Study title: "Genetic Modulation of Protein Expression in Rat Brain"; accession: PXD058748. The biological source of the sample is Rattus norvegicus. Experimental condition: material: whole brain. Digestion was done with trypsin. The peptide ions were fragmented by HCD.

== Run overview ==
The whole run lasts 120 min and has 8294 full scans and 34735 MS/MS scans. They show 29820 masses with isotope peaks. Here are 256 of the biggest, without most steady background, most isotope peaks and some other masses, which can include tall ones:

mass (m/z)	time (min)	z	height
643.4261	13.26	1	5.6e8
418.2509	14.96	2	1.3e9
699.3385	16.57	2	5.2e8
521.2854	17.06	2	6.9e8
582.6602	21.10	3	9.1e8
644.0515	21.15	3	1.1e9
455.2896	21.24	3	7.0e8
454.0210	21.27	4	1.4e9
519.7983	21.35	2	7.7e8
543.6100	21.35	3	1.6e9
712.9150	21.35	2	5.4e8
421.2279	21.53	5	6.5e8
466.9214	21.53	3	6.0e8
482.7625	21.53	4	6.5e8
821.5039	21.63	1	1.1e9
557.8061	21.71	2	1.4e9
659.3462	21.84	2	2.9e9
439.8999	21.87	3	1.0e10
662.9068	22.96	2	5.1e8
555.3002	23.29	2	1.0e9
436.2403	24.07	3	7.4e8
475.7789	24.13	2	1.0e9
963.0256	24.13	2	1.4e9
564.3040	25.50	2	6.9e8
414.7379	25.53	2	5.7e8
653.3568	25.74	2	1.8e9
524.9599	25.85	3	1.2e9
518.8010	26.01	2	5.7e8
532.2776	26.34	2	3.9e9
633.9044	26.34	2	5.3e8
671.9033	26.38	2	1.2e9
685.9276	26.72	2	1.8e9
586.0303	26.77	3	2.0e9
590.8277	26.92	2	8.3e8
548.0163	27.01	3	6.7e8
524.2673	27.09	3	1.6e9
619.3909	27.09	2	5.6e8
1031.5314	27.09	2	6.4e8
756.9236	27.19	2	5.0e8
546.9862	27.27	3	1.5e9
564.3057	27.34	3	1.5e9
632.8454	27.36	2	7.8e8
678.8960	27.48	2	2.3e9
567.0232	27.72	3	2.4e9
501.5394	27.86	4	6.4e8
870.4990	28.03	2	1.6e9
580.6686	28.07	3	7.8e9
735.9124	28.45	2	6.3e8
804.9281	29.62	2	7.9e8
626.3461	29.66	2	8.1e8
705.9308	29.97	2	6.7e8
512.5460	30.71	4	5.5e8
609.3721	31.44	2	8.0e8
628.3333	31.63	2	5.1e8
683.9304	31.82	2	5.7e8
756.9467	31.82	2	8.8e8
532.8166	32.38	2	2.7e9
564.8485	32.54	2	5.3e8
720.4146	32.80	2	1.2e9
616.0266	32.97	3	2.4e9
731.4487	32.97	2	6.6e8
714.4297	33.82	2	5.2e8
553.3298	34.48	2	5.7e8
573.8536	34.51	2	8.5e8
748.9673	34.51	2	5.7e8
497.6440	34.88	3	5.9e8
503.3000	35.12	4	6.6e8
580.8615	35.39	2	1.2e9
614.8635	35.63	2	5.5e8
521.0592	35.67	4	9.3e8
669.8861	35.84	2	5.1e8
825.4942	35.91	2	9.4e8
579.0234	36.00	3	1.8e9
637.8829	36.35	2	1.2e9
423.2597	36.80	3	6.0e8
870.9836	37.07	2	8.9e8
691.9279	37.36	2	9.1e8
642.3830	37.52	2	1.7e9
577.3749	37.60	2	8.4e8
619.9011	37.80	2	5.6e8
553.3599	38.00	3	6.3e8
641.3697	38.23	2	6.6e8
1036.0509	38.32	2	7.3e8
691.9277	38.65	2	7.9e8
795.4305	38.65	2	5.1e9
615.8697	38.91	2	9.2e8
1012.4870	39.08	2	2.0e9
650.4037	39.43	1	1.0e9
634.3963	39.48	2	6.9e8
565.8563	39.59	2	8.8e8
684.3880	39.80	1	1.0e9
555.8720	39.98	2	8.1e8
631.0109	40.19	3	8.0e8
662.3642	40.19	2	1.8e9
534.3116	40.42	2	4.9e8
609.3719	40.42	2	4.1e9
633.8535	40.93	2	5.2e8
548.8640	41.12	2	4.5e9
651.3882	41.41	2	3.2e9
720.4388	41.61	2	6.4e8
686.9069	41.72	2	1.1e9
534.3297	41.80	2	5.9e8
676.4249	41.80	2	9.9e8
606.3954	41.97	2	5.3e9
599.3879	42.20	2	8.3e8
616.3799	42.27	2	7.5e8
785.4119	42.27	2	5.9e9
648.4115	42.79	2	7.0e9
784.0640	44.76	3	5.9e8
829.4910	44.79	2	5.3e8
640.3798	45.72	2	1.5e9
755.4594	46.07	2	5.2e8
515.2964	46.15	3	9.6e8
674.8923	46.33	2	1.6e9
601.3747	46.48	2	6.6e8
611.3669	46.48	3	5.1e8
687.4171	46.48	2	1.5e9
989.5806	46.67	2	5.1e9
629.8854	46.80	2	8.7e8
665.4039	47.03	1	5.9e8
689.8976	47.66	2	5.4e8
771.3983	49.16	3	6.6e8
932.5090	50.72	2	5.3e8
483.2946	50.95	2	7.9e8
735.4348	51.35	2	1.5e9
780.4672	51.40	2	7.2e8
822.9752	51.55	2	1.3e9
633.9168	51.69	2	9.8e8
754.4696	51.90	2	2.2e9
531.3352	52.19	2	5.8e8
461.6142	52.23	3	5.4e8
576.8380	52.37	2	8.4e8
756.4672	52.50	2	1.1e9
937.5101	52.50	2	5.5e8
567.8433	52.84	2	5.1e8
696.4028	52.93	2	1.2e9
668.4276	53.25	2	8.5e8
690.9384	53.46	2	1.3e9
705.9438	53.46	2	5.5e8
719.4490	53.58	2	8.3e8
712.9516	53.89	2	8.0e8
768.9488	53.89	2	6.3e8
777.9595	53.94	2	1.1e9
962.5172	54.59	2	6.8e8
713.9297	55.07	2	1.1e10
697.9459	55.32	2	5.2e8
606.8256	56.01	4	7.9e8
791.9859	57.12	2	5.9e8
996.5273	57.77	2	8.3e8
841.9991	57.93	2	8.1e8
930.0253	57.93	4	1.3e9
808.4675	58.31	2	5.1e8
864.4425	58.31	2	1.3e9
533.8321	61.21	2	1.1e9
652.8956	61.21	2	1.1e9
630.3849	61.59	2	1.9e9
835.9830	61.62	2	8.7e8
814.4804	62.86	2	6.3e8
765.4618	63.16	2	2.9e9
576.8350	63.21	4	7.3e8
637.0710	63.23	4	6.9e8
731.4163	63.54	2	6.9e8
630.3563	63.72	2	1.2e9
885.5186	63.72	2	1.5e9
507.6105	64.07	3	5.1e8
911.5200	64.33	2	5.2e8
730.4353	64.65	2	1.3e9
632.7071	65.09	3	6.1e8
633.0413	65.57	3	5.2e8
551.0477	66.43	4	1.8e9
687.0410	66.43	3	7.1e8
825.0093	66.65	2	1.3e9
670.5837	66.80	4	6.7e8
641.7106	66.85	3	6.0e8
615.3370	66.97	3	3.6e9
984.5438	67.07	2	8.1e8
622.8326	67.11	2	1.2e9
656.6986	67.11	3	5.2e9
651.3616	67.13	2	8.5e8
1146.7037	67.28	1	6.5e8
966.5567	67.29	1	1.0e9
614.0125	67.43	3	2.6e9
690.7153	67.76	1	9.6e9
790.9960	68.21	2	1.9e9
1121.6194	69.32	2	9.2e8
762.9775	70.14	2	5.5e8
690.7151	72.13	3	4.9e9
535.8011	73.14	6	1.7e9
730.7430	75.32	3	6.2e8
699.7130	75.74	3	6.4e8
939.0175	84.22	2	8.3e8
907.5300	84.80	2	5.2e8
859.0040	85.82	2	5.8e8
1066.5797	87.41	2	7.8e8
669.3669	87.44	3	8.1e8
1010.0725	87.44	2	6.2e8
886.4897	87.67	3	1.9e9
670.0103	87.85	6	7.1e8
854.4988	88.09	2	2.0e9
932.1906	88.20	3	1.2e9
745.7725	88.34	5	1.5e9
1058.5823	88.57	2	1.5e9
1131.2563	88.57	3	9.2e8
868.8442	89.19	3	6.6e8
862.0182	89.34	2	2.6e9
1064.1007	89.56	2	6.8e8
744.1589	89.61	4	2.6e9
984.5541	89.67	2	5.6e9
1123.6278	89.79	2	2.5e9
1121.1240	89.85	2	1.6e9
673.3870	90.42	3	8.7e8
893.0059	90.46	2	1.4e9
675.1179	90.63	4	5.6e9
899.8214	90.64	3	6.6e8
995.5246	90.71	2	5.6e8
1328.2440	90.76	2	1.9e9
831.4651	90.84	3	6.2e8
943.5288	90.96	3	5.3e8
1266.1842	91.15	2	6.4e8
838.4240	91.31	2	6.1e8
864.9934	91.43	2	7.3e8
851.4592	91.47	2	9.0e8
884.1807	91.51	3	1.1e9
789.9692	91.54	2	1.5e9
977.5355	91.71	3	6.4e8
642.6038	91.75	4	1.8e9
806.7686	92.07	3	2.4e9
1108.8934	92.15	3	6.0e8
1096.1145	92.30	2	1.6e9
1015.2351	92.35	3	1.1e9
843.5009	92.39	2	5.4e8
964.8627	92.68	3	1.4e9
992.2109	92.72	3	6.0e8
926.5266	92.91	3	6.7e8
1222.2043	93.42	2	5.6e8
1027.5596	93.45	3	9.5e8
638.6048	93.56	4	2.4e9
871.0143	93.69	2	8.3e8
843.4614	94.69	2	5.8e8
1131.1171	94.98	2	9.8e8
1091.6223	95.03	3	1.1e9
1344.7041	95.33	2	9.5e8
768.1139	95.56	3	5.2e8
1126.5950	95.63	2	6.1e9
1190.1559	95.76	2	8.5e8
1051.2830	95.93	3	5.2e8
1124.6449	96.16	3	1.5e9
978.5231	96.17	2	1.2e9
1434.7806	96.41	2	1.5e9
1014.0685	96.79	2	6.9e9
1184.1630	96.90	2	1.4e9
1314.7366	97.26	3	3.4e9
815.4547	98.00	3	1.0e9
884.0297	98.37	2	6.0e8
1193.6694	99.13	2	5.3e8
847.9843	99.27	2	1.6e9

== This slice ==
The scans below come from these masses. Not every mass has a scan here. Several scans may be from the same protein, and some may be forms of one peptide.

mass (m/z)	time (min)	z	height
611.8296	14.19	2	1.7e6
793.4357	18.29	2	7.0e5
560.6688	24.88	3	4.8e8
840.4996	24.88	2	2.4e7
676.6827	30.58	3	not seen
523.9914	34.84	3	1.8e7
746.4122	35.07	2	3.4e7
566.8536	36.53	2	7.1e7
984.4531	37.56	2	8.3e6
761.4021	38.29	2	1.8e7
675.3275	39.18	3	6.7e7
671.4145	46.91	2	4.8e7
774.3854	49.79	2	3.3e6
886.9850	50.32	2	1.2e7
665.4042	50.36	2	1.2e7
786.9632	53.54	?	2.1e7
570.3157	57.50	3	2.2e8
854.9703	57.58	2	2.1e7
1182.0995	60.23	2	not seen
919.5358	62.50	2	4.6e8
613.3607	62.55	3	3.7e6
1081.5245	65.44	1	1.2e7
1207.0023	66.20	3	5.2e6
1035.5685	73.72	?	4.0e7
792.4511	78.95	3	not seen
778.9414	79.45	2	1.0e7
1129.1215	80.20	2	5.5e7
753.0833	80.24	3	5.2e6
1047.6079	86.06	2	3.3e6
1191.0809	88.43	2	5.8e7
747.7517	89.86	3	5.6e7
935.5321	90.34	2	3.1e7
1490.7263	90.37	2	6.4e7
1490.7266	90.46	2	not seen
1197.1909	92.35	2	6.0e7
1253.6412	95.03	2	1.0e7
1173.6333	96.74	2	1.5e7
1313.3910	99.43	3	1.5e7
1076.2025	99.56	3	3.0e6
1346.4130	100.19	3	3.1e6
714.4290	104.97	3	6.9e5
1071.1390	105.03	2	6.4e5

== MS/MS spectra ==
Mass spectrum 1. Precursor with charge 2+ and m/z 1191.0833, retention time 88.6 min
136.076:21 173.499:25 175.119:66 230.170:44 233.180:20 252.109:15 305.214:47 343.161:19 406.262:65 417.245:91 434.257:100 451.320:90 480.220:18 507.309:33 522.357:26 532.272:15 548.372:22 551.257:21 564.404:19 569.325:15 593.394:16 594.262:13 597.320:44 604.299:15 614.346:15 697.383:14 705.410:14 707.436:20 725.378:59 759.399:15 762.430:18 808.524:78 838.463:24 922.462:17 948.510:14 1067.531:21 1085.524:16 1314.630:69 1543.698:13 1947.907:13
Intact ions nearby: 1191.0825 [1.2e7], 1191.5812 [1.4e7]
Leading candidate: (tmtpro)-EYQLNDSAAYYLNDLER (prob. 0.99)
From: Guanine nucleotide-binding protein G(i) subunit alpha-2 (Gnai2, P04897)
Explained peaks: 175.119 = y1, 417.245 = y3, 532.272 = y4, 759.399 = y6, 922.462 = y7, 1085.524 = y8, 1314.630 = y11, 1543.698 = y13, 1947.907 = y16, 434.257 = b1, 597.320 = b2, 725.378 = b3, 838.463 = b4, 1067.531 = b6, 406.262 = a1, 569.325 = a2, 697.383 = a3, 343.161 = internal LND, 136.076 = Y immonium, 305.214 = cleaved tag

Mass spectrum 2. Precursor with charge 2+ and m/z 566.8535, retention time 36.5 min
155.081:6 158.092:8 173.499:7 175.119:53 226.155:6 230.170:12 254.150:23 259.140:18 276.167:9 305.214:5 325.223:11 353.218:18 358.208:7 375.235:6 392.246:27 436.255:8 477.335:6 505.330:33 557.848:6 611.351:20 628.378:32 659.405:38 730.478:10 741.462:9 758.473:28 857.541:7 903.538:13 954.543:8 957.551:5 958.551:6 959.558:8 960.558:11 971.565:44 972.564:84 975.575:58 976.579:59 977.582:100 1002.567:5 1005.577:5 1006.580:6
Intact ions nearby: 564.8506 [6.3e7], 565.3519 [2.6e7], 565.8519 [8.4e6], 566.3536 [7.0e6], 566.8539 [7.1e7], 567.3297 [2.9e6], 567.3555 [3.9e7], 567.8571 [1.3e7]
Leading candidate: (tmtpro)-SLPGVVTR (prob. 0.99)
From: Isocitrate dehydrogenase [NAD] subunit gamma 1, mitochondrial (Idh3g, P41565)
Explained peaks: 175.119 = y1, 276.167 = y2, 375.235 = y3, 628.378 = y6, 741.462 = y7, 392.246 = b1, 505.330 = b2, 659.405 = b4, 758.473 = b5, 857.541 = b6, 158.092 = y1-NH3, 259.140 = y2-NH3, 358.208 = y3-NH3, 611.351 = y6-NH3, 477.335 = a2, 730.478 = a5, 557.848 = p-H2O++, 254.150 = internal PGV, 353.218 = internal PGVV, 305.214 = cleaved tag

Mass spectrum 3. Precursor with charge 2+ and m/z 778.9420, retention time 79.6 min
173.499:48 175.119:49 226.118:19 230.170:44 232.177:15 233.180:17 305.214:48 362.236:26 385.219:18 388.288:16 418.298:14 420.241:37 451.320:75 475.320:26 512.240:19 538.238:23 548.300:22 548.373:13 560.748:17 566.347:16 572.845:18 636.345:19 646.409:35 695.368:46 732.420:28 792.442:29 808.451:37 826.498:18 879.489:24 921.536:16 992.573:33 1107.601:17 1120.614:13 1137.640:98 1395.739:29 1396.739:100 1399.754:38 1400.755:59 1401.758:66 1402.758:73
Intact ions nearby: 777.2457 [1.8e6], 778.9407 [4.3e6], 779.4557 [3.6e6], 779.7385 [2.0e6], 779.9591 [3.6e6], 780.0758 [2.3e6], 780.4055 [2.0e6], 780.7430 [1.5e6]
Leading candidate: (tmtpro)-DQFIIAYGGLR (prob. 0.99)
From: Sodium/hydrogen exchanger 1 (Slc9a1, P26431) (or a close relative)
Explained peaks: 175.119 = y1, 636.345 = y6, 1137.640 = y10, 420.241 = b1, 548.300 = b2, 695.368 = b3, 808.451 = b4, 921.536 = b5, 992.573 = b6, 385.219 = y4-NH3, 1120.614 = y10-NH3, 305.214 = cleaved tag

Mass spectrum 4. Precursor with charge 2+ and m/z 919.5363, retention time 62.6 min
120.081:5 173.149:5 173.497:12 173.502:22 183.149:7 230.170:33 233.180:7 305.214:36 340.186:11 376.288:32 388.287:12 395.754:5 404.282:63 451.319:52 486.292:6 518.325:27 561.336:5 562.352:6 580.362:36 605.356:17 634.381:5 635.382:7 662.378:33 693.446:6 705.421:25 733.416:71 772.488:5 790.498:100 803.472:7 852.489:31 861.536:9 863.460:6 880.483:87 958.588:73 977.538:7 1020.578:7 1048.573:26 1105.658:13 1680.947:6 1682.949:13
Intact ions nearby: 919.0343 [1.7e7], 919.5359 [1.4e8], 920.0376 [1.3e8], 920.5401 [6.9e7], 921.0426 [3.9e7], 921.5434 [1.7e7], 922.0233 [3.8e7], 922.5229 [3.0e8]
Leading candidate: (tmtpro)-VNSGAFPAPIEK(tmtpro) (prob. 0.99)
From: Ig gamma-2A chain C region (Igg-2a, P20760)
Explained peaks: 451.319 = y1, 580.362 = y2, 693.446 = y3, 790.498 = y4, 861.536 = y5, 958.588 = y6, 1105.658 = y7, 404.282 = b1, 518.325 = b2, 605.356 = b3, 662.378 = b4, 733.416 = b5, 880.483 = b6, 977.538 = b7, 1048.573 = b8, 562.352 = y2-H2O, 772.488 = y4-H2O, 863.460 = b6-NH3, 376.288 = a1, 634.381 = a4, 705.421 = a5, 852.489 = a6, 1020.578 = a8, 340.186 = internal PIE, 120.081 = F immonium, 305.214 = cleaved tag

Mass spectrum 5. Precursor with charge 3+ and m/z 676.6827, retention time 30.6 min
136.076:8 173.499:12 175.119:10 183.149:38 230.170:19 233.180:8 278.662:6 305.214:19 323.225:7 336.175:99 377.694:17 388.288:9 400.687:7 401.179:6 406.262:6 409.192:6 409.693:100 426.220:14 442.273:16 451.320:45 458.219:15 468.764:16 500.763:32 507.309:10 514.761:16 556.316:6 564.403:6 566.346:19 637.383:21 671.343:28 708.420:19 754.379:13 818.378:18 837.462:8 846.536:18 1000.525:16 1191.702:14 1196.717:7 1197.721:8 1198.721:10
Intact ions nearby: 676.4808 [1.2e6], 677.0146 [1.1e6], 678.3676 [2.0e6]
Leading candidate: (tmtpro)-HNDM(ox)PIYEAADK(tmtpro) (prob. 0.99)
From: E3 ubiquitin-protein ligase UBR4 (Ubr4, Q2TL32)
Explained peaks: 451.320 = y1, 566.346 = y2, 637.383 = y3, 708.420 = y4, 837.462 = y5, 1000.525 = y6, 500.763 = y6++, 442.273 = b1, 556.316 = b2, 278.662 = b2++, 671.343 = b3, 336.175 = b3++, 818.378 = b4, 409.693 = b4++, 458.219 = b5++, 514.761 = b6++, 754.379 = b4-CH4SO, 400.687 = b4-H2O++, 401.179 = b4-NH3++, 136.076 = Y immonium, 305.214 = cleaved tag

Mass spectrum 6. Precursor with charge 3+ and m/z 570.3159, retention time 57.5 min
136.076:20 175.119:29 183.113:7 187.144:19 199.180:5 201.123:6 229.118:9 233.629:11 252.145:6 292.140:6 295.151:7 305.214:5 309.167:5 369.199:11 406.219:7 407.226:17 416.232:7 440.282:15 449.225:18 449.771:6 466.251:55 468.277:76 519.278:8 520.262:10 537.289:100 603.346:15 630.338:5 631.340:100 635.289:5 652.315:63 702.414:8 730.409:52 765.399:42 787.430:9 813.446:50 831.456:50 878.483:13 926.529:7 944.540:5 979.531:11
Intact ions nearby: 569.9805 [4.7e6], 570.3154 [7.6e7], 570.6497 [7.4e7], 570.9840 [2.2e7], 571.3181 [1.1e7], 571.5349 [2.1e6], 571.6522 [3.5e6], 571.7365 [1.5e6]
Leading candidate: (tmtpro)-YYVTIIDAPGHR (prob. 0.99)
From: Elongation factor 1-alpha 1 (Eef1a1, P62630)
Explained peaks: 175.119 = y1, 369.199 = y3, 466.251 = y4, 233.629 = y4++, 537.289 = y5, 652.315 = y6, 765.399 = y7, 878.483 = y8, 979.531 = y9, 468.277 = b1, 631.340 = b2, 730.409 = b3, 831.456 = b4, 944.540 = b5, 295.151 = y2-NH3, 449.225 = y4-NH3, 520.262 = y5-NH3, 635.289 = y6-NH3, 813.446 = b4-H2O, 926.529 = b5-H2O, 440.282 = a1, 603.346 = a2, 702.414 = a3, 183.113 = internal VT-H2O, 201.123 = internal VT, 229.118 = internal ID, 292.140 = internal PGH, 136.076 = Y immonium, 305.214 = cleaved tag

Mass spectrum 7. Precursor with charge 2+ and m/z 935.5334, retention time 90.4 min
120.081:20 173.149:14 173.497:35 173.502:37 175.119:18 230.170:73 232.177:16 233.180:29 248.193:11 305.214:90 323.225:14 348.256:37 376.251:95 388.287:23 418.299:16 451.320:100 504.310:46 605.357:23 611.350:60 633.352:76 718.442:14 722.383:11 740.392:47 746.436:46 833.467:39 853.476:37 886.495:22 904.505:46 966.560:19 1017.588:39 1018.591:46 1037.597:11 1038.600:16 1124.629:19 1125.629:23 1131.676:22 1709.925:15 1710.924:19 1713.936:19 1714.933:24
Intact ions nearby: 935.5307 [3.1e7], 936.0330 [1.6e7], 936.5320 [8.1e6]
Leading candidate: (tmtpro)-AQELSALLEC(cam)K(tmtpro) (prob. 0.99)
From: Haloacid dehalogenase like hydrolase domain containing 5 (Hdhd5, D3ZQB6)
Explained peaks: 451.320 = y1, 611.350 = y2, 740.392 = y3, 853.476 = y4, 966.560 = y5, 1037.597 = y6, 1124.629 = y7, 376.251 = b1, 504.310 = b2, 633.352 = b3, 746.436 = b4, 833.467 = b5, 904.505 = b6, 1017.588 = b7, 722.383 = y3-H2O, 886.495 = b6-H2O, 348.256 = a1, 605.357 = a3, 718.442 = a4, 305.214 = cleaved tag, 1018.591 = b7 isotope, 1125.629 = y7 isotope

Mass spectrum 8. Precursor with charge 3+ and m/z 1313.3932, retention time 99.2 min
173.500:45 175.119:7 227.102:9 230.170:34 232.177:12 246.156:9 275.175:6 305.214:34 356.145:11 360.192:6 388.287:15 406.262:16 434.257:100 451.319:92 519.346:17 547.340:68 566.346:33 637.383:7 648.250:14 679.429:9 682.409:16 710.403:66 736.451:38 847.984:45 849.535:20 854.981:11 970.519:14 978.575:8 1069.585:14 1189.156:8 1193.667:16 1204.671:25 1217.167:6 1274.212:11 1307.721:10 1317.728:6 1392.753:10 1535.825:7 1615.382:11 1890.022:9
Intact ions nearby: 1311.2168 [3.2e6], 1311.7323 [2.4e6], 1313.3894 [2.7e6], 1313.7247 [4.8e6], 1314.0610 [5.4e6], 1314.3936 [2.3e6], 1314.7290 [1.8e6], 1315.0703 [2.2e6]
Leading candidate: (tmtpro)-EIYPYVIQELRPTLNELGISTPEELGLDK(tmtpro) (prob. 0.99)
From: Cytochrome c oxidase subunit 5A, mitochondrial (Cox5a, P11240)
Explained peaks: 451.319 = y1, 566.346 = y2, 679.429 = y3, 736.451 = y4, 849.535 = y5, 978.575 = y6, 1204.671 = y8, 1392.753 = y10, 1193.667 = y19++, 434.257 = b1, 547.340 = b2, 710.403 = b3, 970.519 = b5, 1069.585 = b6, 854.981 = b11++, 1217.167 = b18++, 1535.825 = b10-NH3, 1890.022 = b13-NH3, 406.262 = a1, 519.346 = a2, 682.409 = a3, 1307.721 = p-NH3+++, 227.102 = internal PE, 356.145 = internal PEE, 360.192 = internal PYV, 305.214 = cleaved tag

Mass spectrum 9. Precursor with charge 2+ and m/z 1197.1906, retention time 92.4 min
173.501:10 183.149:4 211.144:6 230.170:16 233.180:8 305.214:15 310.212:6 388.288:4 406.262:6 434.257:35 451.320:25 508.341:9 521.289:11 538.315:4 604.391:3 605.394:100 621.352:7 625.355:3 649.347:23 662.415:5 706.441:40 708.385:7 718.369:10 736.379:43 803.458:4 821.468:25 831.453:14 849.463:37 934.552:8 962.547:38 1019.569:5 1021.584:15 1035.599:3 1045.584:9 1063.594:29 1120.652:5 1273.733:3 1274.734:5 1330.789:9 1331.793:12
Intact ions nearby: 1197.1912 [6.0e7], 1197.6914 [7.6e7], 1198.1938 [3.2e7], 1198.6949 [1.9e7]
Leading candidate: (tmtpro)-ESQSILTPLVSLDTPGK(tmtpro) (prob. 0.99)
From: Glyoxalase domain-containing protein 4 (Glod4, Q5I0D1)
Explained peaks: 451.320 = y1, 508.341 = y2, 605.394 = y3, 706.441 = y4, 821.468 = y5, 934.552 = y6, 1021.584 = y7, 1120.652 = y8, 1330.789 = y10, 434.257 = b1, 521.289 = b2, 649.347 = b3, 736.379 = b4, 849.463 = b5, 962.547 = b6, 1063.594 = b7, 1273.733 = b9, 803.458 = y5-H2O, 718.369 = b4-H2O, 831.453 = b5-H2O, 1045.584 = b7-H2O, 406.262 = a1, 621.352 = a3, 708.385 = a4, 1035.599 = a7, 183.149 = internal PL-CO, 211.144 = internal PL, 310.212 = internal PLV, 625.355 = internal PLVSLD, 305.214 = cleaved tag, 1331.793 = y10 isotope

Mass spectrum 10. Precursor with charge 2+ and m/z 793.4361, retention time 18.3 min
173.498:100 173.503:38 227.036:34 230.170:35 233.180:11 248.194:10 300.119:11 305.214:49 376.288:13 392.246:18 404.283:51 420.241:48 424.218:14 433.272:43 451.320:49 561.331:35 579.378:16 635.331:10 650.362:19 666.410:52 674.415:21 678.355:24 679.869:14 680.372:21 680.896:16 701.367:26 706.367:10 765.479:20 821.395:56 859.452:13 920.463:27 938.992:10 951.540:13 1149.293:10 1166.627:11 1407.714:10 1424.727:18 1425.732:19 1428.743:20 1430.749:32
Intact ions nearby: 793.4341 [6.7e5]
Leading candidate: (tmtpro)-DSQADVSQK(tmtpro) (prob. 0.99)
From: Leucine zipper putative tumor suppressor 3 (Lzts3, Q8K1Q4)
Explained peaks: 451.320 = y1, 579.378 = y2, 666.410 = y3, 765.479 = y4, 951.540 = y6, 1166.627 = y8, 420.241 = b1, 635.331 = b3, 706.367 = b4, 821.395 = b5, 920.463 = b6, 392.246 = a1, 305.214 = cleaved tag

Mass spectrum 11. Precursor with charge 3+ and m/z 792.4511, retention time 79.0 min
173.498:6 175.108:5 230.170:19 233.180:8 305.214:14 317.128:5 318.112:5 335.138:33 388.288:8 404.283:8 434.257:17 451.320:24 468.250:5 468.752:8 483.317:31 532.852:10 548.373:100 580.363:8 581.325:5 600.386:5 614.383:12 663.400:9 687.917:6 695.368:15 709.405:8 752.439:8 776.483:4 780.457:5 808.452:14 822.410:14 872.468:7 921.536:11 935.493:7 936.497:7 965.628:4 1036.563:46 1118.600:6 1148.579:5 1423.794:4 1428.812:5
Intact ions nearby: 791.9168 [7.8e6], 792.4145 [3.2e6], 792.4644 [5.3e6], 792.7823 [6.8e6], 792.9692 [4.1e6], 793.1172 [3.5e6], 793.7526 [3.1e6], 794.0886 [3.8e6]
Leading candidate: (tmtpro)-K(tmtpro)LDVYFEYEEK(tmtpro) (prob. 0.99)
From: Sec1 family domain-containing protein 1 (Scfd1, Q62991)
Explained peaks: 451.320 = y1, 580.363 = y2, 709.405 = y3, 872.468 = y4, 1148.579 = y6, 965.628 = b3, 483.317 = b3++, 532.852 = b4++, 614.383 = b5++, 687.917 = b6++, 752.439 = b7++, 305.214 = cleaved tag
Likely co-fragmented peptide: (tmtpro)-EFNLLDPK(tmtpro) (2+, m/z 792.46): 548.373 = y2, 581.325 = b2, 663.400 = y3, 695.368 = b3, 776.483 = y4, 808.452 = b4, 921.536 = b5, 1036.563 = b6

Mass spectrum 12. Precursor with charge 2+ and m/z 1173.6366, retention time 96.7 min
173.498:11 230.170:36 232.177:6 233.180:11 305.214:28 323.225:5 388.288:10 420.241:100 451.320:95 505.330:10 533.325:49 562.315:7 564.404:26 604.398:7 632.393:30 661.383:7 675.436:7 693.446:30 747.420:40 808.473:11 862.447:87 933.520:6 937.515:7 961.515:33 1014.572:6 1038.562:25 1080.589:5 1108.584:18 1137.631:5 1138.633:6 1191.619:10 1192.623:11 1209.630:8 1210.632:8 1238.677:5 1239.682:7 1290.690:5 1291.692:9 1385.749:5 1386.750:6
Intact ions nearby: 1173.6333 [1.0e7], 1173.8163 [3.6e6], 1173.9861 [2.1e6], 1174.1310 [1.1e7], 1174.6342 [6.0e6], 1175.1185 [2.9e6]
Leading candidate: (tmtpro)-DLVDDVFTVTEDEIK(tmtpro) (prob. 0.99)
From: Serine racemase (Srr, Q76EQ0)
Explained peaks: 451.320 = y1, 564.404 = y2, 693.446 = y3, 808.473 = y4, 937.515 = y5, 1038.562 = y6, 1137.631 = y7, 1238.677 = y8, 1385.749 = y9, 420.241 = b1, 533.325 = b2, 632.393 = b3, 747.420 = b4, 862.447 = b5, 961.515 = b6, 1108.584 = b7, 1209.630 = b8, 675.436 = y3-H2O, 1191.619 = b8-H2O, 1290.690 = b9-H2O, 505.330 = a2, 604.398 = a3, 933.520 = a6, 1080.589 = a7, 305.214 = cleaved tag, 1138.633 = y7 isotope, 1192.623 = b8-H2O isotope, 1210.632 = b8 isotope, 1239.682 = y8 isotope, 1386.750 = y9 isotope

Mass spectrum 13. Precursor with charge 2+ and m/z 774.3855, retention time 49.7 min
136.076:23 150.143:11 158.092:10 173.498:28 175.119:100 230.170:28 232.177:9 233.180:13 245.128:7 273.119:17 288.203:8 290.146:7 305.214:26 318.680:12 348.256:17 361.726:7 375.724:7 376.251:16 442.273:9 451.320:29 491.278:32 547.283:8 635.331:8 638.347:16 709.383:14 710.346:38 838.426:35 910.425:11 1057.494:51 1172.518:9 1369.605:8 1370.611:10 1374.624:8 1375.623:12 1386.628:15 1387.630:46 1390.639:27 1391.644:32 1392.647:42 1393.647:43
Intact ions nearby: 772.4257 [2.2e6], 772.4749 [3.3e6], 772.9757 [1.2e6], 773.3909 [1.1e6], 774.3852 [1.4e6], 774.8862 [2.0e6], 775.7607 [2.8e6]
Leading candidate: (tmtpro)-ADFAEYASVDR (prob. 0.99)
From: Phosphoprotein associated with glycosphingolipid-enriched microdomains 1 (Pag1, Q9JM80)
Explained peaks: 175.119 = y1, 290.146 = y2, 547.283 = y5, 710.346 = y6, 910.425 = y8, 1057.494 = y9, 1172.518 = y10, 376.251 = b1, 491.278 = b2, 638.347 = b3, 709.383 = b4, 838.426 = b5, 158.092 = y1-NH3, 273.119 = y2-NH3, 348.256 = a1, 136.076 = Y immonium, 305.214 = cleaved tag

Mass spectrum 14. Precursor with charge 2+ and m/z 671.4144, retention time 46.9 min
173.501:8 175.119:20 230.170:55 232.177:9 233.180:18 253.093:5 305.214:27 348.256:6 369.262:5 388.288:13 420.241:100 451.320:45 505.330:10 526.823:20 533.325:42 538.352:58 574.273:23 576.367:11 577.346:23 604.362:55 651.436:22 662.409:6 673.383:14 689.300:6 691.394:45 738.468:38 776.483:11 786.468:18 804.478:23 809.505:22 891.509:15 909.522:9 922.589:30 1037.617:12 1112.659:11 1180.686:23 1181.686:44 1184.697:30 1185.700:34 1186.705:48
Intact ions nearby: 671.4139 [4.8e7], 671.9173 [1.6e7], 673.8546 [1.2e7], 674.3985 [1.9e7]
Leading candidate: (tmtpro)-DLASLSK(tmtpro) (prob. 0.99)
From: Family with sequence similarity 114, member A2 (Fam114a2, A0ABK0LAK6)
Explained peaks: 451.320 = y1, 538.352 = y2, 651.436 = y3, 738.468 = y4, 809.505 = y5, 922.589 = y6, 420.241 = b1, 533.325 = b2, 604.362 = b3, 691.394 = b4, 804.478 = b5, 891.509 = b6, 673.383 = b4-H2O, 786.468 = b5-H2O, 505.330 = a2, 576.367 = a3, 776.483 = a5, 662.409 = p-H2O++, 305.214 = cleaved tag

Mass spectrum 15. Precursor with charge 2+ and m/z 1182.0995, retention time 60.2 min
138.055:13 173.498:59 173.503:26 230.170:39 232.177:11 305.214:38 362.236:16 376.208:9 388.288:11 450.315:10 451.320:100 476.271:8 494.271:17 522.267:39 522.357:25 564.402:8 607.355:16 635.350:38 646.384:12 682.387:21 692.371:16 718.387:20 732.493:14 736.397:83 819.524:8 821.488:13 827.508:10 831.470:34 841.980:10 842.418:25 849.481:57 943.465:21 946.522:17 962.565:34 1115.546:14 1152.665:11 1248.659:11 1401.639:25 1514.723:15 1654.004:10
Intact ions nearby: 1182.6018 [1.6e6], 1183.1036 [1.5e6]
Leading candidate: (tmtpro)-GC(cam)ITIIGGGDTATC(cam)C(cam)AK(tmtpro) (prob. 0.99)
From: Phosphoglycerate kinase 1 (Pgk1, P16617)
Explained peaks: 451.320 = y1, 522.357 = y2, 682.387 = y3, 842.418 = y4, 943.465 = y5, 1115.546 = y7, 1401.639 = y11, 1514.723 = y12, 362.236 = b1, 522.267 = b2, 635.350 = b3, 736.397 = b4, 849.481 = b5, 962.565 = b6, 1248.659 = b10, 718.387 = b4-H2O, 831.470 = b5-H2O, 494.271 = a2, 607.355 = a3, 821.488 = a5, 305.214 = cleaved tag

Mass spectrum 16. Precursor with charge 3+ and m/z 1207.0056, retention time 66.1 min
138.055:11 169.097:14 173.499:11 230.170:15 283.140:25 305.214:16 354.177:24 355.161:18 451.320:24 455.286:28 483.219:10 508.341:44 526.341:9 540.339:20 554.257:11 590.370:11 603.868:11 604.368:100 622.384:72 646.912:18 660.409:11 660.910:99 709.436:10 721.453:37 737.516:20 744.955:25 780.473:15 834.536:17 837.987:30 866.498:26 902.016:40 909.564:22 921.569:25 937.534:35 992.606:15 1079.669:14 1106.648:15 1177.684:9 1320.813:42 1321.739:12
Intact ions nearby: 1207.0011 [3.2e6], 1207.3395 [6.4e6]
Leading candidate: (tmtpro)-K(tmtpro)GDGLQLPAADGAAPANAAGSANASLVNGK(tmtpro) (prob. 0.99)
From: Plasma membrane calcium-transporting ATPase 2 (Atp2b2, P11506)
Explained peaks: 451.320 = y1, 508.341 = y2, 622.384 = y3, 721.453 = y4, 834.536 = y5, 921.569 = y6, 992.606 = y7, 1106.648 = y8, 1177.684 = y9, 1321.739 = y11, 737.516 = b1, 909.564 = b3, 455.286 = b3++, 1079.669 = b5, 540.339 = b5++, 604.368 = b6++, 1320.813 = b7, 660.910 = b7++, 709.436 = b8++, 744.955 = b9++, 780.473 = b10++, 837.987 = b11++, 866.498 = b12++, 902.016 = b13++, 937.534 = b14++, 169.097 = internal PA, 283.140 = internal PAN, 354.177 = internal APAN, 355.161 = internal PAAD, 483.219 = internal PAADGA, 305.214 = cleaved tag

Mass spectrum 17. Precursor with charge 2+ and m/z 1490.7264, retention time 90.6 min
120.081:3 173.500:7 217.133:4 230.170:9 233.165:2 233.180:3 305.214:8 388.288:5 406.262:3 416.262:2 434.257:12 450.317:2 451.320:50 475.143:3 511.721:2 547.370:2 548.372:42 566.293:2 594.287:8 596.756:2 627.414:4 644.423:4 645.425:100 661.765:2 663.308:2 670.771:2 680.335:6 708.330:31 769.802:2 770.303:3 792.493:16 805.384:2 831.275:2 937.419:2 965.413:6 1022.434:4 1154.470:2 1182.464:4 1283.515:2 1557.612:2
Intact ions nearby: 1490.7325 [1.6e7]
Leading candidate: (tmtpro)-EC(cam)NPC(cam)GC(cam)TGSEVSSVFIFPPK(tmtpro) (prob. 0.99)
From: Ig gamma-2A chain C region (Igg-2a, P20760)
Explained peaks: 451.320 = y1, 548.372 = y2, 645.425 = y3, 792.493 = y4, 434.257 = b1, 594.287 = b2, 708.330 = b3, 805.384 = b4, 965.413 = b5, 1022.434 = b6, 1182.464 = b7, 1283.515 = b8, 627.414 = y3-H2O, 406.262 = a1, 566.293 = a2, 680.335 = a3, 937.419 = a5, 1154.470 = a7, 475.143 = internal PC(cam)GC(cam), 120.081 = F immonium, 305.214 = cleaved tag

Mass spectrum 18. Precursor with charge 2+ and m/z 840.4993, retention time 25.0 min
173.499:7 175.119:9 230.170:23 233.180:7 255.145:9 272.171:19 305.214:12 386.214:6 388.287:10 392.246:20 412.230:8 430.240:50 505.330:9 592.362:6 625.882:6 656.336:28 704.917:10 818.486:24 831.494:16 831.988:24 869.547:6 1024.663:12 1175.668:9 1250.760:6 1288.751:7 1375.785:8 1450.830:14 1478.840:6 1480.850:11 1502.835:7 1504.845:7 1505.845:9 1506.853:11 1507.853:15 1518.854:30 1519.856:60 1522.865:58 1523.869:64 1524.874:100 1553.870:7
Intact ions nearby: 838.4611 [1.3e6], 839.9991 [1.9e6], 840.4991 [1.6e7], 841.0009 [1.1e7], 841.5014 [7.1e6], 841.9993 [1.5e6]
Leading candidate: (tmtpro)-SISK(tmtpro)PEGTPR (prob. 0.99)
From: Ig gamma-2A chain C region (Igg-2a, P20760)
Explained peaks: 175.119 = y1, 272.171 = y2, 430.240 = y4, 656.336 = y6, 1175.668 = y8, 1288.751 = y9, 392.246 = b1, 505.330 = b2, 592.362 = b3, 1024.663 = b4, 1250.760 = b6, 625.882 = b6++, 704.917 = b8++, 255.145 = y2-NH3, 412.230 = y4-H2O, 831.494 = p-H2O++, 831.988 = p-NH3++, 305.214 = cleaved tag

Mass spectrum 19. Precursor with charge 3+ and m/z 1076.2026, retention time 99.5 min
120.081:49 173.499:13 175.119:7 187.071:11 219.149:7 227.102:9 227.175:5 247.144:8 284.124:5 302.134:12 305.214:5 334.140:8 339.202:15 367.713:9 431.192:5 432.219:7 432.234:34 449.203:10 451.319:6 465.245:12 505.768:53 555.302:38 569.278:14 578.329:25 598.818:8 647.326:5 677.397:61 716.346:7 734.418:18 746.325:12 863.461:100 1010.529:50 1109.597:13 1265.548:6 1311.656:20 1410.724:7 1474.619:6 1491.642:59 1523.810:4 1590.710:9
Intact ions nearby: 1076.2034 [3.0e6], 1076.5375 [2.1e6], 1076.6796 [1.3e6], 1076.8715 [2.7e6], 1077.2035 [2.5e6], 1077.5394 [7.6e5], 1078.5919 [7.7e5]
Leading candidate: (tmtpro)-C(cam)LVGEFVSDVLLVPENC(cam)QFFHQER (prob. 0.99)
From: Amyloid beta precursor like protein 2 (Aplp2, P15943)
Explained peaks: 175.119 = y1, 432.219 = y3, 569.278 = y4, 716.346 = y5, 1265.548 = y9, 1491.642 = y11, 746.325 = y11++, 1590.710 = y12, 465.245 = b1, 578.329 = b2, 677.397 = b3, 734.418 = b4, 863.461 = b5, 1010.529 = b6, 1109.597 = b7, 1311.656 = b9, 1410.724 = b10, 1523.810 = b11, 1474.619 = y11-NH3, 187.071 = internal GE, 219.149 = internal FV-CO, 227.102 = internal PE, 227.175 = internal LL, 247.144 = internal FV, 284.124 = internal VSD-H2O, 302.134 = internal VSD, 334.140 = internal GEF, 449.203 = internal FVSD, 120.081 = F immonium, 305.214 = cleaved tag

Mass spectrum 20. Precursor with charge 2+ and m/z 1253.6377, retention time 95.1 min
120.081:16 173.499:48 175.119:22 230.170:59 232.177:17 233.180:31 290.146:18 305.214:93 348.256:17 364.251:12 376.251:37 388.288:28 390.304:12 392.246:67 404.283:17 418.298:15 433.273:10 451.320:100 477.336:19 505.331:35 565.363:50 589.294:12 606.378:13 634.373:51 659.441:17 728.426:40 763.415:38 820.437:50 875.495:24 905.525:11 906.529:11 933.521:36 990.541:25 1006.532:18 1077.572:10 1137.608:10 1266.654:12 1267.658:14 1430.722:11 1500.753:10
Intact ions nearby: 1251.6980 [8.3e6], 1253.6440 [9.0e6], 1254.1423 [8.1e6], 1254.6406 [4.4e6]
Leading candidate: (tmtpro)-SLEEGLGFEYAMFYNK(tmtpro) (prob. 0.99)
From: Acyl-coenzyme A thioesterase THEM4 (Them4, Q566R0)
Explained peaks: 451.320 = y1, 565.363 = y2, 728.426 = y3, 875.495 = y4, 1006.532 = y5, 1077.572 = y6, 392.246 = b1, 505.331 = b2, 634.373 = b3, 763.415 = b4, 820.437 = b5, 933.521 = b6, 990.541 = b7, 1137.608 = b8, 1266.654 = b9, 1500.753 = b11, 364.251 = a1, 477.336 = a2, 606.378 = a3, 905.525 = a6, 120.081 = F immonium, 305.214 = cleaved tag, 906.529 = a6 isotope, 1267.658 = b9 isotope

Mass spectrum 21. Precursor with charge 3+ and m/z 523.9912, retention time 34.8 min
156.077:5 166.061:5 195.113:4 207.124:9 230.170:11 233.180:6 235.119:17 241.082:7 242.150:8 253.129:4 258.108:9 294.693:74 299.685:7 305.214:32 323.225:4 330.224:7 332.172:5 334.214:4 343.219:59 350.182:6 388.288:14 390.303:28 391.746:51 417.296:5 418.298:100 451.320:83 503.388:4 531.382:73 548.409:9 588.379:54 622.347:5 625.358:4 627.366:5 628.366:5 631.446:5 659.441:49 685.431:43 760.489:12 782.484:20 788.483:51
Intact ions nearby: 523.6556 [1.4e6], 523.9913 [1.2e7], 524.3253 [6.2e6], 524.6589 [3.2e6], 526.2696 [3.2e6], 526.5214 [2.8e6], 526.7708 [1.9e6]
Leading candidate: (tmtpro)-IIQEPPHK(tmtpro) (prob. 0.99)
From: Transcription elongation regulator 1 (Tcerg1, A0ABK0LU61)
Explained peaks: 451.320 = y1, 588.379 = y2, 294.693 = y2++, 685.431 = y3, 343.219 = y3++, 782.484 = y4, 391.746 = y4++, 418.298 = b1, 531.382 = b2, 659.441 = b3, 788.483 = b4, 390.303 = a1, 503.388 = a2, 631.446 = a3, 760.489 = a4, 195.113 = internal PP, 207.124 = internal PH-CO, 235.119 = internal PH, 242.150 = internal IQ, 258.108 = internal QE, 332.172 = internal PPH, 305.214 = cleaved tag

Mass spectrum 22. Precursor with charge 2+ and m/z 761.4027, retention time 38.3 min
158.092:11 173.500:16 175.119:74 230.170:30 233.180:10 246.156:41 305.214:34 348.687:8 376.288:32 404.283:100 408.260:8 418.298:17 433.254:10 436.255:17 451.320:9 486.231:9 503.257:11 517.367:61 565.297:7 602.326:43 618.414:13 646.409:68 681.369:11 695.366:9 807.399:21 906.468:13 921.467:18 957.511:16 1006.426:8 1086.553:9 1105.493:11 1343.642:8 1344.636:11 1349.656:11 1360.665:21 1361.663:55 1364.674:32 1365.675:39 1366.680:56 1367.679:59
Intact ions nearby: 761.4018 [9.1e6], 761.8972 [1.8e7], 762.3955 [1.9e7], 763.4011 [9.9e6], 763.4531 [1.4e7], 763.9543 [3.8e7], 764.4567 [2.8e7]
Leading candidate: (tmtpro)-MENQVLQEAR (prob. 0.99)
From: Brefeldin A-inhibited guanine nucleotide-exchange protein 2 (Arfgef2, Q7TSU1)
Explained peaks: 175.119 = y1, 246.156 = y2, 503.257 = y4, 957.511 = y8, 1086.553 = y9, 436.255 = b1, 565.297 = b2, 807.399 = b4, 906.468 = b5, 158.092 = y1-NH3, 486.231 = y4-NH3, 408.260 = a1, 305.214 = cleaved tag
Likely co-fragmented peptide: (tmtpro)-LVC(cam)EDVNVDR (2+, m/z 761.90): 517.367 = b2, 602.326 = y5, 921.467 = b5, 1006.426 = y8, 1105.493 = y9

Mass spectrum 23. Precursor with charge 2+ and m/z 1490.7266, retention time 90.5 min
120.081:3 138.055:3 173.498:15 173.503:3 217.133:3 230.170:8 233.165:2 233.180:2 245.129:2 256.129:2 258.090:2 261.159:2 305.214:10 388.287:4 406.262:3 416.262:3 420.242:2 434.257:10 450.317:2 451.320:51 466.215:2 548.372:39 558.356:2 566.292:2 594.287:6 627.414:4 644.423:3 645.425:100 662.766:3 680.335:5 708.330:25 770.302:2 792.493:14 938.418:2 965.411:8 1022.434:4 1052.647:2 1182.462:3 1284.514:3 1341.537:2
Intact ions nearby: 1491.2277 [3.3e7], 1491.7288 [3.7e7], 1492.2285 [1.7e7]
The same precursor as scan 17 and at about the same time. Recurring here: scan 17's b3, b5, b6, b7, y1, y2, y3 and y4.
Leading candidate: (tmtpro)-EC(cam)NPC(cam)GC(cam)TGSEVSSVFIFPPK(tmtpro) (prob. 0.99)
From: Ig gamma-2A chain C region (Igg-2a, P20760)
Explained peaks: 451.320 = y1, 548.372 = y2, 645.425 = y3, 792.493 = y4, 1052.647 = y6, 434.257 = b1, 594.287 = b2, 708.330 = b3, 965.411 = b5, 1022.434 = b6, 1182.462 = b7, 627.414 = y3-H2O, 406.262 = a1, 566.292 = a2, 680.335 = a3, 217.133 = internal FP-CO, 233.165 = internal FI-CO, 245.129 = internal FP, 258.090 = internal PC(cam), 261.159 = internal FI, 120.081 = F immonium, 305.214 = cleaved tag

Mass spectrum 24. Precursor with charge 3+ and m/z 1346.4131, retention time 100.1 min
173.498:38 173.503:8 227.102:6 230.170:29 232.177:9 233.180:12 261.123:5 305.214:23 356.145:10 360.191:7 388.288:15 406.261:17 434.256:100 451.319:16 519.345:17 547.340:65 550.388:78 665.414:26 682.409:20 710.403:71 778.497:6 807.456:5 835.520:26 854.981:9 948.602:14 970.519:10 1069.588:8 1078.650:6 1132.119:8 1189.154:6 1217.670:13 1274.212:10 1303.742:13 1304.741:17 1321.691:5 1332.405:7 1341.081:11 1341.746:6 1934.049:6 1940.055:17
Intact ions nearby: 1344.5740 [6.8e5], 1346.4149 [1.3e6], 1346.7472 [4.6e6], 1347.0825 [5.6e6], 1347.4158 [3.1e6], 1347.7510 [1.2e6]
Against scan 8, the neutral mass is about 99.06 Da heavier. Recurring here: scan 8's b1, b2, b3, b5, b6 and b11++. Moved by the same mass: that scan's y1 to 550.388 (y2 here), y2 to 665.414 (y3 here), y3 to 778.497 (y4 here), y4 to 835.520 (y5 here), y5 to 948.602 (y6 here).
Leading candidate: (tmtpro)-EIYPYVIQELRPTLNELGISTPEELGLDK(tmtpro)V (prob. 0.90)
From: Cytochrome c oxidase subunit 5A, mitochondrial (Cox5a, P11240)
Explained peaks: 550.388 = y2, 665.414 = y3, 778.497 = y4, 835.520 = y5, 948.602 = y6, 1303.742 = y9, 434.256 = b1, 547.340 = b2, 710.403 = b3, 807.456 = b4, 970.519 = b5, 1069.588 = b6, 854.981 = b11++, 1132.119 = b16++, 406.261 = a1, 519.345 = a2, 682.409 = a3, 227.102 = internal PE, 261.123 = internal YP, 356.145 = internal PEE, 360.191 = internal PYV, 305.214 = cleaved tag, 1304.741 = y9 isotope

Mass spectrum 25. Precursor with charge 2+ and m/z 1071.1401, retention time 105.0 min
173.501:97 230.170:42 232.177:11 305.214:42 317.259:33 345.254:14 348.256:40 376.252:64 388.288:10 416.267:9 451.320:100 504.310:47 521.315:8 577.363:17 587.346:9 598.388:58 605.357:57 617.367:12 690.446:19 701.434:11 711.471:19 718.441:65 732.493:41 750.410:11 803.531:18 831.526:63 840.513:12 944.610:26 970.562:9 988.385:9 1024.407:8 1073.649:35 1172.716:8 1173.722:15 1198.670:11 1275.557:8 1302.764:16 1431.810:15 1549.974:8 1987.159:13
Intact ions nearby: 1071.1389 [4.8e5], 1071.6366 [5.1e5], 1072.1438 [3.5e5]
Leading candidate: (tmtpro)-AQTLLLEVEEIFK(tmtpro) (prob. 0.99)
From: Ectonucleoside triphosphate diphosphohydrolase 5 (Entpd5, Q6P6S9)
Explained peaks: 451.320 = y1, 598.388 = y2, 711.471 = y3, 840.513 = y4, 376.252 = b1, 504.310 = b2, 605.357 = b3, 718.441 = b4, 831.526 = b5, 944.610 = b6, 1073.649 = b7, 1172.716 = b8, 587.346 = b3-H2O, 348.256 = a1, 577.363 = a3, 690.446 = a4, 803.531 = a5, 305.214 = cleaved tag

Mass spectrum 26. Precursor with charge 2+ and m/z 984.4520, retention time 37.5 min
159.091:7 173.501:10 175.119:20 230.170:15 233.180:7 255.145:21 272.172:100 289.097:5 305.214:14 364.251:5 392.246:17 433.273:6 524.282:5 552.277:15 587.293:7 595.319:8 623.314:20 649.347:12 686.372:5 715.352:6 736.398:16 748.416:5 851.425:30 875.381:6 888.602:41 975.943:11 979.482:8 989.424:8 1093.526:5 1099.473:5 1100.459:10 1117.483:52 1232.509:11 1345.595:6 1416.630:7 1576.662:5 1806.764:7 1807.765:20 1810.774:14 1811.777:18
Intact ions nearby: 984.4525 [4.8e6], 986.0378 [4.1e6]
Leading candidate: (tmtpro)-SC(cam)ALDQNC(cam)QWEPR (prob. 0.99)
From: Attractin (Atrn, Q99J86)
Explained peaks: 175.119 = y1, 272.172 = y2, 587.293 = y4, 715.352 = y5, 875.381 = y6, 989.424 = y7, 1117.483 = y8, 1232.509 = y9, 1345.595 = y10, 1416.630 = y11, 1576.662 = y12, 392.246 = b1, 552.277 = b2, 623.314 = b3, 736.398 = b4, 851.425 = b5, 979.482 = b6, 1093.526 = b7, 255.145 = y2-NH3, 1099.473 = y8-H2O, 1100.459 = y8-NH3, 364.251 = a1, 524.282 = a2, 595.319 = a3, 975.943 = p-NH3++, 289.097 = internal C(cam)Q, 159.091 = W immonium, 305.214 = cleaved tag

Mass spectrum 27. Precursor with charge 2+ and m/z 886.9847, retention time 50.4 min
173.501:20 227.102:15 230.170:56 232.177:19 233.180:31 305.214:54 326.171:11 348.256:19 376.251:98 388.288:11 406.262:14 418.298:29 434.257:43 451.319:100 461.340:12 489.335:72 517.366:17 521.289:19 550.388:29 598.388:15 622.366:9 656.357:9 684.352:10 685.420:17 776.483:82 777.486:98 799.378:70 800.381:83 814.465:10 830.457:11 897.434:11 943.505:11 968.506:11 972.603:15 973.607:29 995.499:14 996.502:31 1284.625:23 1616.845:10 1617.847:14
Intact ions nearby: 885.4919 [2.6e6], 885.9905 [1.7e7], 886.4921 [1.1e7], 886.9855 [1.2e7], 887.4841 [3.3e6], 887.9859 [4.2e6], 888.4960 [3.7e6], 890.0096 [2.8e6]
Leading candidate: (tmtpro)-ALPEDEESFK(tmtpro) (prob. 0.99)
From: A-kinase anchoring protein 9 (Akap9, A0A0G2K548)
Explained peaks: 451.319 = y1, 598.388 = y2, 685.420 = y3, 814.465 = y4, 943.505 = y5, 1284.625 = y8, 376.251 = b1, 489.335 = b2, 830.457 = b5, 348.256 = a1, 461.340 = a2, 305.214 = cleaved tag
Likely co-fragmented peptide: (tmtpro)-ESYDPVPEVK(tmtpro) (2+, m/z 885.99): 521.289 = b2, 550.388 = y2, 684.352 = b3, 776.483 = y4, 799.378 = b4, 972.603 = y6, 995.499 = b6

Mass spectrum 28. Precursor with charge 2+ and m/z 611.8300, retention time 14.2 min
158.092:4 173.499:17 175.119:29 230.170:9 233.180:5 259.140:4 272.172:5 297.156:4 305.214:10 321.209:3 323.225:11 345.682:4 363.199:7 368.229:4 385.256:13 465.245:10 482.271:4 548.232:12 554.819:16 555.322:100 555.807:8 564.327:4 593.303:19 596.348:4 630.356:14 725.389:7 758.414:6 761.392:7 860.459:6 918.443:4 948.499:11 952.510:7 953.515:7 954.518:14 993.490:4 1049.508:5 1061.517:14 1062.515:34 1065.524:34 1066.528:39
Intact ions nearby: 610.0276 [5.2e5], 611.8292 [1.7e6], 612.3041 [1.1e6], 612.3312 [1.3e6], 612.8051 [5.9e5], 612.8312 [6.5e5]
Leading candidate: (tmtpro)-C(cam)QPAVSTR (prob. 0.99)
From: Family with sequence similarity 114, member A2 (Fam114a2, A0ABK0LAK6)
Explained peaks: 175.119 = y1, 363.199 = y3, 630.356 = y6, 758.414 = y7, 465.245 = b1, 593.303 = b2, 761.392 = b4, 860.459 = b5, 158.092 = y1-NH3, 259.140 = y2-NH3, 297.156 = internal QPA, 305.214 = cleaved tag

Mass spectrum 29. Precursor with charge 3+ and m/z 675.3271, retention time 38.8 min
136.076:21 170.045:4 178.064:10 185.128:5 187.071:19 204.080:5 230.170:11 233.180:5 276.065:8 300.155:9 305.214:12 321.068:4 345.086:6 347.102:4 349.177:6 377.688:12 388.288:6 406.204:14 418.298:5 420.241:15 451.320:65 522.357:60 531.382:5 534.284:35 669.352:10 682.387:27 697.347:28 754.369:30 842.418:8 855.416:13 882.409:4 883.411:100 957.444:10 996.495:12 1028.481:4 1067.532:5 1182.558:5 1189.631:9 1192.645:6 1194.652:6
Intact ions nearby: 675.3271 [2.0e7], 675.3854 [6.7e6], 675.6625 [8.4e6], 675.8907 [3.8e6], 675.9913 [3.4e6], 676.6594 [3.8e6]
Leading candidate: (tmtpro)-DNYGELADC(cam)C(cam)AK(tmtpro) (prob. 0.99)
From: Albumin (Alb, P02770)
Explained peaks: 451.320 = y1, 522.357 = y2, 682.387 = y3, 842.418 = y4, 957.444 = y5, 1028.481 = y6, 420.241 = b1, 534.284 = b2, 697.347 = b3, 754.369 = b4, 883.411 = b5, 996.495 = b6, 1067.532 = b7, 1182.558 = b8, 669.352 = a3, 855.416 = a5, 185.128 = internal LA, 187.071 = internal GE, 276.065 = internal DC(cam), 300.155 = internal GEL, 321.068 = internal C(cam)C(cam), 347.102 = internal ADC(cam), 136.076 = Y immonium, 305.214 = cleaved tag

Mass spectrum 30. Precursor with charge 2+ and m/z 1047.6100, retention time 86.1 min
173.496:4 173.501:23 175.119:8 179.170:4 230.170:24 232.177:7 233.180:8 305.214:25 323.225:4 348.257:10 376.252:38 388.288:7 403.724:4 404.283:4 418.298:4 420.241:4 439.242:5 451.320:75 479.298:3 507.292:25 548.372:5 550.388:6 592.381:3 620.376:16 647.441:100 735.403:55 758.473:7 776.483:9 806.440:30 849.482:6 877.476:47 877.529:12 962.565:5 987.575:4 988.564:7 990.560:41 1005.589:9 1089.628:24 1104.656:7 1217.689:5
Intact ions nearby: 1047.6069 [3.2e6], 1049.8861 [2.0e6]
Leading candidate: (tmtpro)-AMLDAALVQTEPVK(tmtpro) (prob. 0.99)
From: Pleckstrin homology domain containing A5 (Plekha5, E9PTG5)
Explained peaks: 451.320 = y1, 550.388 = y2, 647.441 = y3, 776.483 = y4, 877.529 = y5, 1005.589 = y6, 1104.656 = y7, 376.252 = b1, 507.292 = b2, 620.376 = b3, 735.403 = b4, 806.440 = b5, 877.476 = b6, 990.560 = b7, 1089.628 = b8, 1217.689 = b9, 758.473 = y4-H2O, 987.575 = y6-H2O, 988.564 = y6-NH3, 348.257 = a1, 479.298 = a2, 592.381 = a3, 849.482 = a6, 962.565 = a7, 305.214 = cleaved tag

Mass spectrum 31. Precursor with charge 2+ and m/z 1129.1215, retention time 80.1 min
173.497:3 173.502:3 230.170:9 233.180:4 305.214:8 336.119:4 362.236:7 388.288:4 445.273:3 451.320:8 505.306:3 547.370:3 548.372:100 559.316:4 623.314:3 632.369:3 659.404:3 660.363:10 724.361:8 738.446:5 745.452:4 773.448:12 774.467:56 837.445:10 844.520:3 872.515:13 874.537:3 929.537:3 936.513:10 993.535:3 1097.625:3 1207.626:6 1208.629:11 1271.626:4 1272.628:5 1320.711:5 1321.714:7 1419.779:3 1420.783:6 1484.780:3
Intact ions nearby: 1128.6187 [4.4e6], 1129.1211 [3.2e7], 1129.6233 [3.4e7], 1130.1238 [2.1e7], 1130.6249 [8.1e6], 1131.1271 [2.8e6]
Leading candidate: (tmtpro)-GM(ox)NTLVGYDLVPEPK(tmtpro) (prob. 0.99)
From: Cytochrome c oxidase subunit 5A, mitochondrial (Cox5a, P11240)
Explained peaks: 451.320 = y1, 548.372 = y2, 774.467 = y4, 362.236 = b1, 623.314 = b3, 724.361 = b4, 837.445 = b5, 936.513 = b6, 993.535 = b7, 1271.626 = b9, 659.404 = y3-H2O, 445.273 = b2-CH4SO, 559.316 = b3-CH4SO, 660.363 = b4-CH4SO, 773.448 = b5-CH4SO, 872.515 = b6-CH4SO, 929.537 = b7-CH4SO, 1207.626 = b9-CH4SO, 1320.711 = b10-CH4SO, 1419.779 = b11-CH4SO, 336.119 = internal GYD, 305.214 = cleaved tag, 1272.628 = b9 isotope, 1321.714 = b10-CH4SO isotope

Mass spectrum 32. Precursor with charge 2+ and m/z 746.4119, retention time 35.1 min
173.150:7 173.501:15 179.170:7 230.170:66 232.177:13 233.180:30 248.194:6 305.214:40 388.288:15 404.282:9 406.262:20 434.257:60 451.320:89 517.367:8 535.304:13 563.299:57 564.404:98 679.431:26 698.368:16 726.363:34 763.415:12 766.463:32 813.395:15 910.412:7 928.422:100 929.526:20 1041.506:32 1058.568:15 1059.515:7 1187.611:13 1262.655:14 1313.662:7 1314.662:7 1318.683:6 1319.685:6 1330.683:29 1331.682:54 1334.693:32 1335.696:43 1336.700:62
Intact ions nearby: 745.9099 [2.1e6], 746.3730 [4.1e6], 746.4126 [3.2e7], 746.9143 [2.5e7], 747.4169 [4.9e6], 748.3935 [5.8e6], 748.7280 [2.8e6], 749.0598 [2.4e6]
Leading candidate: (tmtpro)-EEYSDLK(tmtpro) (prob. 0.99)
From: Attractin (Atrn, Q99J86)
Explained peaks: 451.320 = y1, 564.404 = y2, 679.431 = y3, 766.463 = y4, 929.526 = y5, 1058.568 = y6, 434.257 = b1, 563.299 = b2, 726.363 = b3, 813.395 = b4, 928.422 = b5, 1041.506 = b6, 910.412 = b5-H2O, 406.262 = a1, 535.304 = a2, 698.368 = a3, 305.214 = cleaved tag

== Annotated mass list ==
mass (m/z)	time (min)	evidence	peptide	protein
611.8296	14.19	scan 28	(tmtpro)-C(cam)QPAVSTR	Fam114a2
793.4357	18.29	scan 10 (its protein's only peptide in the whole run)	(tmtpro)-DSQADVSQK(tmtpro)	Lzts3 (rests on one peptide)
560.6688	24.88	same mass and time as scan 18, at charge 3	(tmtpro)-SISK(tmtpro)PEGTPR	Igg-2a
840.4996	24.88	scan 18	(tmtpro)-SISK(tmtpro)PEGTPR	Igg-2a
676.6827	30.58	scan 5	(tmtpro)-HNDM(ox)PIYEAADK(tmtpro)	Ubr4
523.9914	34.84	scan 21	(tmtpro)-IIQEPPHK(tmtpro)	Tcerg1
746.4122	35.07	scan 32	(tmtpro)-EEYSDLK(tmtpro)	Atrn
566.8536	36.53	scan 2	(tmtpro)-SLPGVVTR	Idh3g
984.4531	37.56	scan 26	(tmtpro)-SC(cam)ALDQNC(cam)QWEPR	Atrn
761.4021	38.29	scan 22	(tmtpro)-MENQVLQEAR	Arfgef2
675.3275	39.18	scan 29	(tmtpro)-DNYGELADC(cam)C(cam)AK(tmtpro)	Alb
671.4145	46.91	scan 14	(tmtpro)-DLASLSK(tmtpro)	Fam114a2
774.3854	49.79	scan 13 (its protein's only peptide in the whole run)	(tmtpro)-ADFAEYASVDR	Pag1 (rests on one peptide)
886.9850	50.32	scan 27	(tmtpro)-ALPEDEESFK(tmtpro)	Akap9
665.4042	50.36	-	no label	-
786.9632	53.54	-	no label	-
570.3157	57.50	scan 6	(tmtpro)-YYVTIIDAPGHR	Eef1a1
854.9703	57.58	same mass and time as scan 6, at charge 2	(tmtpro)-YYVTIIDAPGHR	Eef1a1
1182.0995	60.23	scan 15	(tmtpro)-GC(cam)ITIIGGGDTATC(cam)C(cam)AK(tmtpro)	Pgk1
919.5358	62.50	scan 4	(tmtpro)-VNSGAFPAPIEK(tmtpro)	Igg-2a
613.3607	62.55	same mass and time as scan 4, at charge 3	(tmtpro)-VNSGAFPAPIEK(tmtpro)	Igg-2a
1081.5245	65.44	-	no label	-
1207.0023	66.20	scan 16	(tmtpro)-K(tmtpro)GDGLQLPAADGAAPANAAGSANASLVNGK(tmtpro)	Atp2b2
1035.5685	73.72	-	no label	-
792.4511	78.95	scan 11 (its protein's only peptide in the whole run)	(tmtpro)-K(tmtpro)LDVYFEYEEK(tmtpro)	Scfd1 (rests on one peptide)
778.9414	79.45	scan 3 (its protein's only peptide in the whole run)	(tmtpro)-DQFIIAYGGLR	Slc9a1 (or a close relative) (rests on one peptide)
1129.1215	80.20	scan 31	(tmtpro)-GM(ox)NTLVGYDLVPEPK(tmtpro)	Cox5a
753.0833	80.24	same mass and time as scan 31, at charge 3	(tmtpro)-GM(ox)NTLVGYDLVPEPK(tmtpro)	Cox5a
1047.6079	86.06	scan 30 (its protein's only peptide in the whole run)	(tmtpro)-AMLDAALVQTEPVK(tmtpro)	Plekha5 (rests on one peptide)
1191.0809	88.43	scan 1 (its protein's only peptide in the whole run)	(tmtpro)-EYQLNDSAAYYLNDLER	Gnai2 (rests on one peptide)
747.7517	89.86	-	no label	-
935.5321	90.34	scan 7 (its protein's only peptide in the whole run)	(tmtpro)-AQELSALLEC(cam)K(tmtpro)	Hdhd5 (rests on one peptide)
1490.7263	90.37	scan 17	(tmtpro)-EC(cam)NPC(cam)GC(cam)TGSEVSSVFIFPPK(tmtpro)	Igg-2a
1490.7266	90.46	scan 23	(tmtpro)-EC(cam)NPC(cam)GC(cam)TGSEVSSVFIFPPK(tmtpro)	Igg-2a
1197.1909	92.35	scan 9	(tmtpro)-ESQSILTPLVSLDTPGK(tmtpro)	Glod4
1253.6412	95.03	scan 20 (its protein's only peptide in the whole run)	(tmtpro)-SLEEGLGFEYAMFYNK(tmtpro)	Them4 (rests on one peptide)
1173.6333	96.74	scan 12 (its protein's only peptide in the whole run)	(tmtpro)-DLVDDVFTVTEDEIK(tmtpro)	Srr (rests on one peptide)
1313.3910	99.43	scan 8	(tmtpro)-EIYPYVIQELRPTLNELGISTPEELGLDK(tmtpro)	Cox5a
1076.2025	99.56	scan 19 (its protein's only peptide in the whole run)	(tmtpro)-C(cam)LVGEFVSDVLLVPENC(cam)QFFHQER	Aplp2 (rests on one peptide)
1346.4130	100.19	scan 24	(tmtpro)-EIYPYVIQELRPTLNELGISTPEELGLDK(tmtpro)V	Cox5a
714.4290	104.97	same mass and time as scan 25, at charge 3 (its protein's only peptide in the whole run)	(tmtpro)-AQTLLLEVEEIFK(tmtpro)	Entpd5 (rests on one peptide)
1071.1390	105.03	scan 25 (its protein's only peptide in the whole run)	(tmtpro)-AQTLLLEVEEIFK(tmtpro)	Entpd5 (rests on one peptide)

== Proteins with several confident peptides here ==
- Scans 4, 17, 18 and 23: 3 peptides of Ig gamma-2A chain C region (Igg-2a, P20760). These scans cover residues 101-121 and 198-219 of its 322 residues.
- Scans 8, 24 and 31: 3 peptides of Cytochrome c oxidase subunit 5A, mitochondrial (Cox5a, P11240). These scans cover residues 69-83 and 117-146 of its 146 residues.
- Scans 14 and 28: 2 peptides of Family with sequence similarity 114, member A2 (Fam114a2, A0ABK0LAK6). These scans cover residues 42-49 and 425-431 of its 499 residues.
- Scans 26 and 32: 2 peptides of Attractin (Atrn, Q99J86). These scans cover residues 335-341 and 767-779 of its 1432 residues.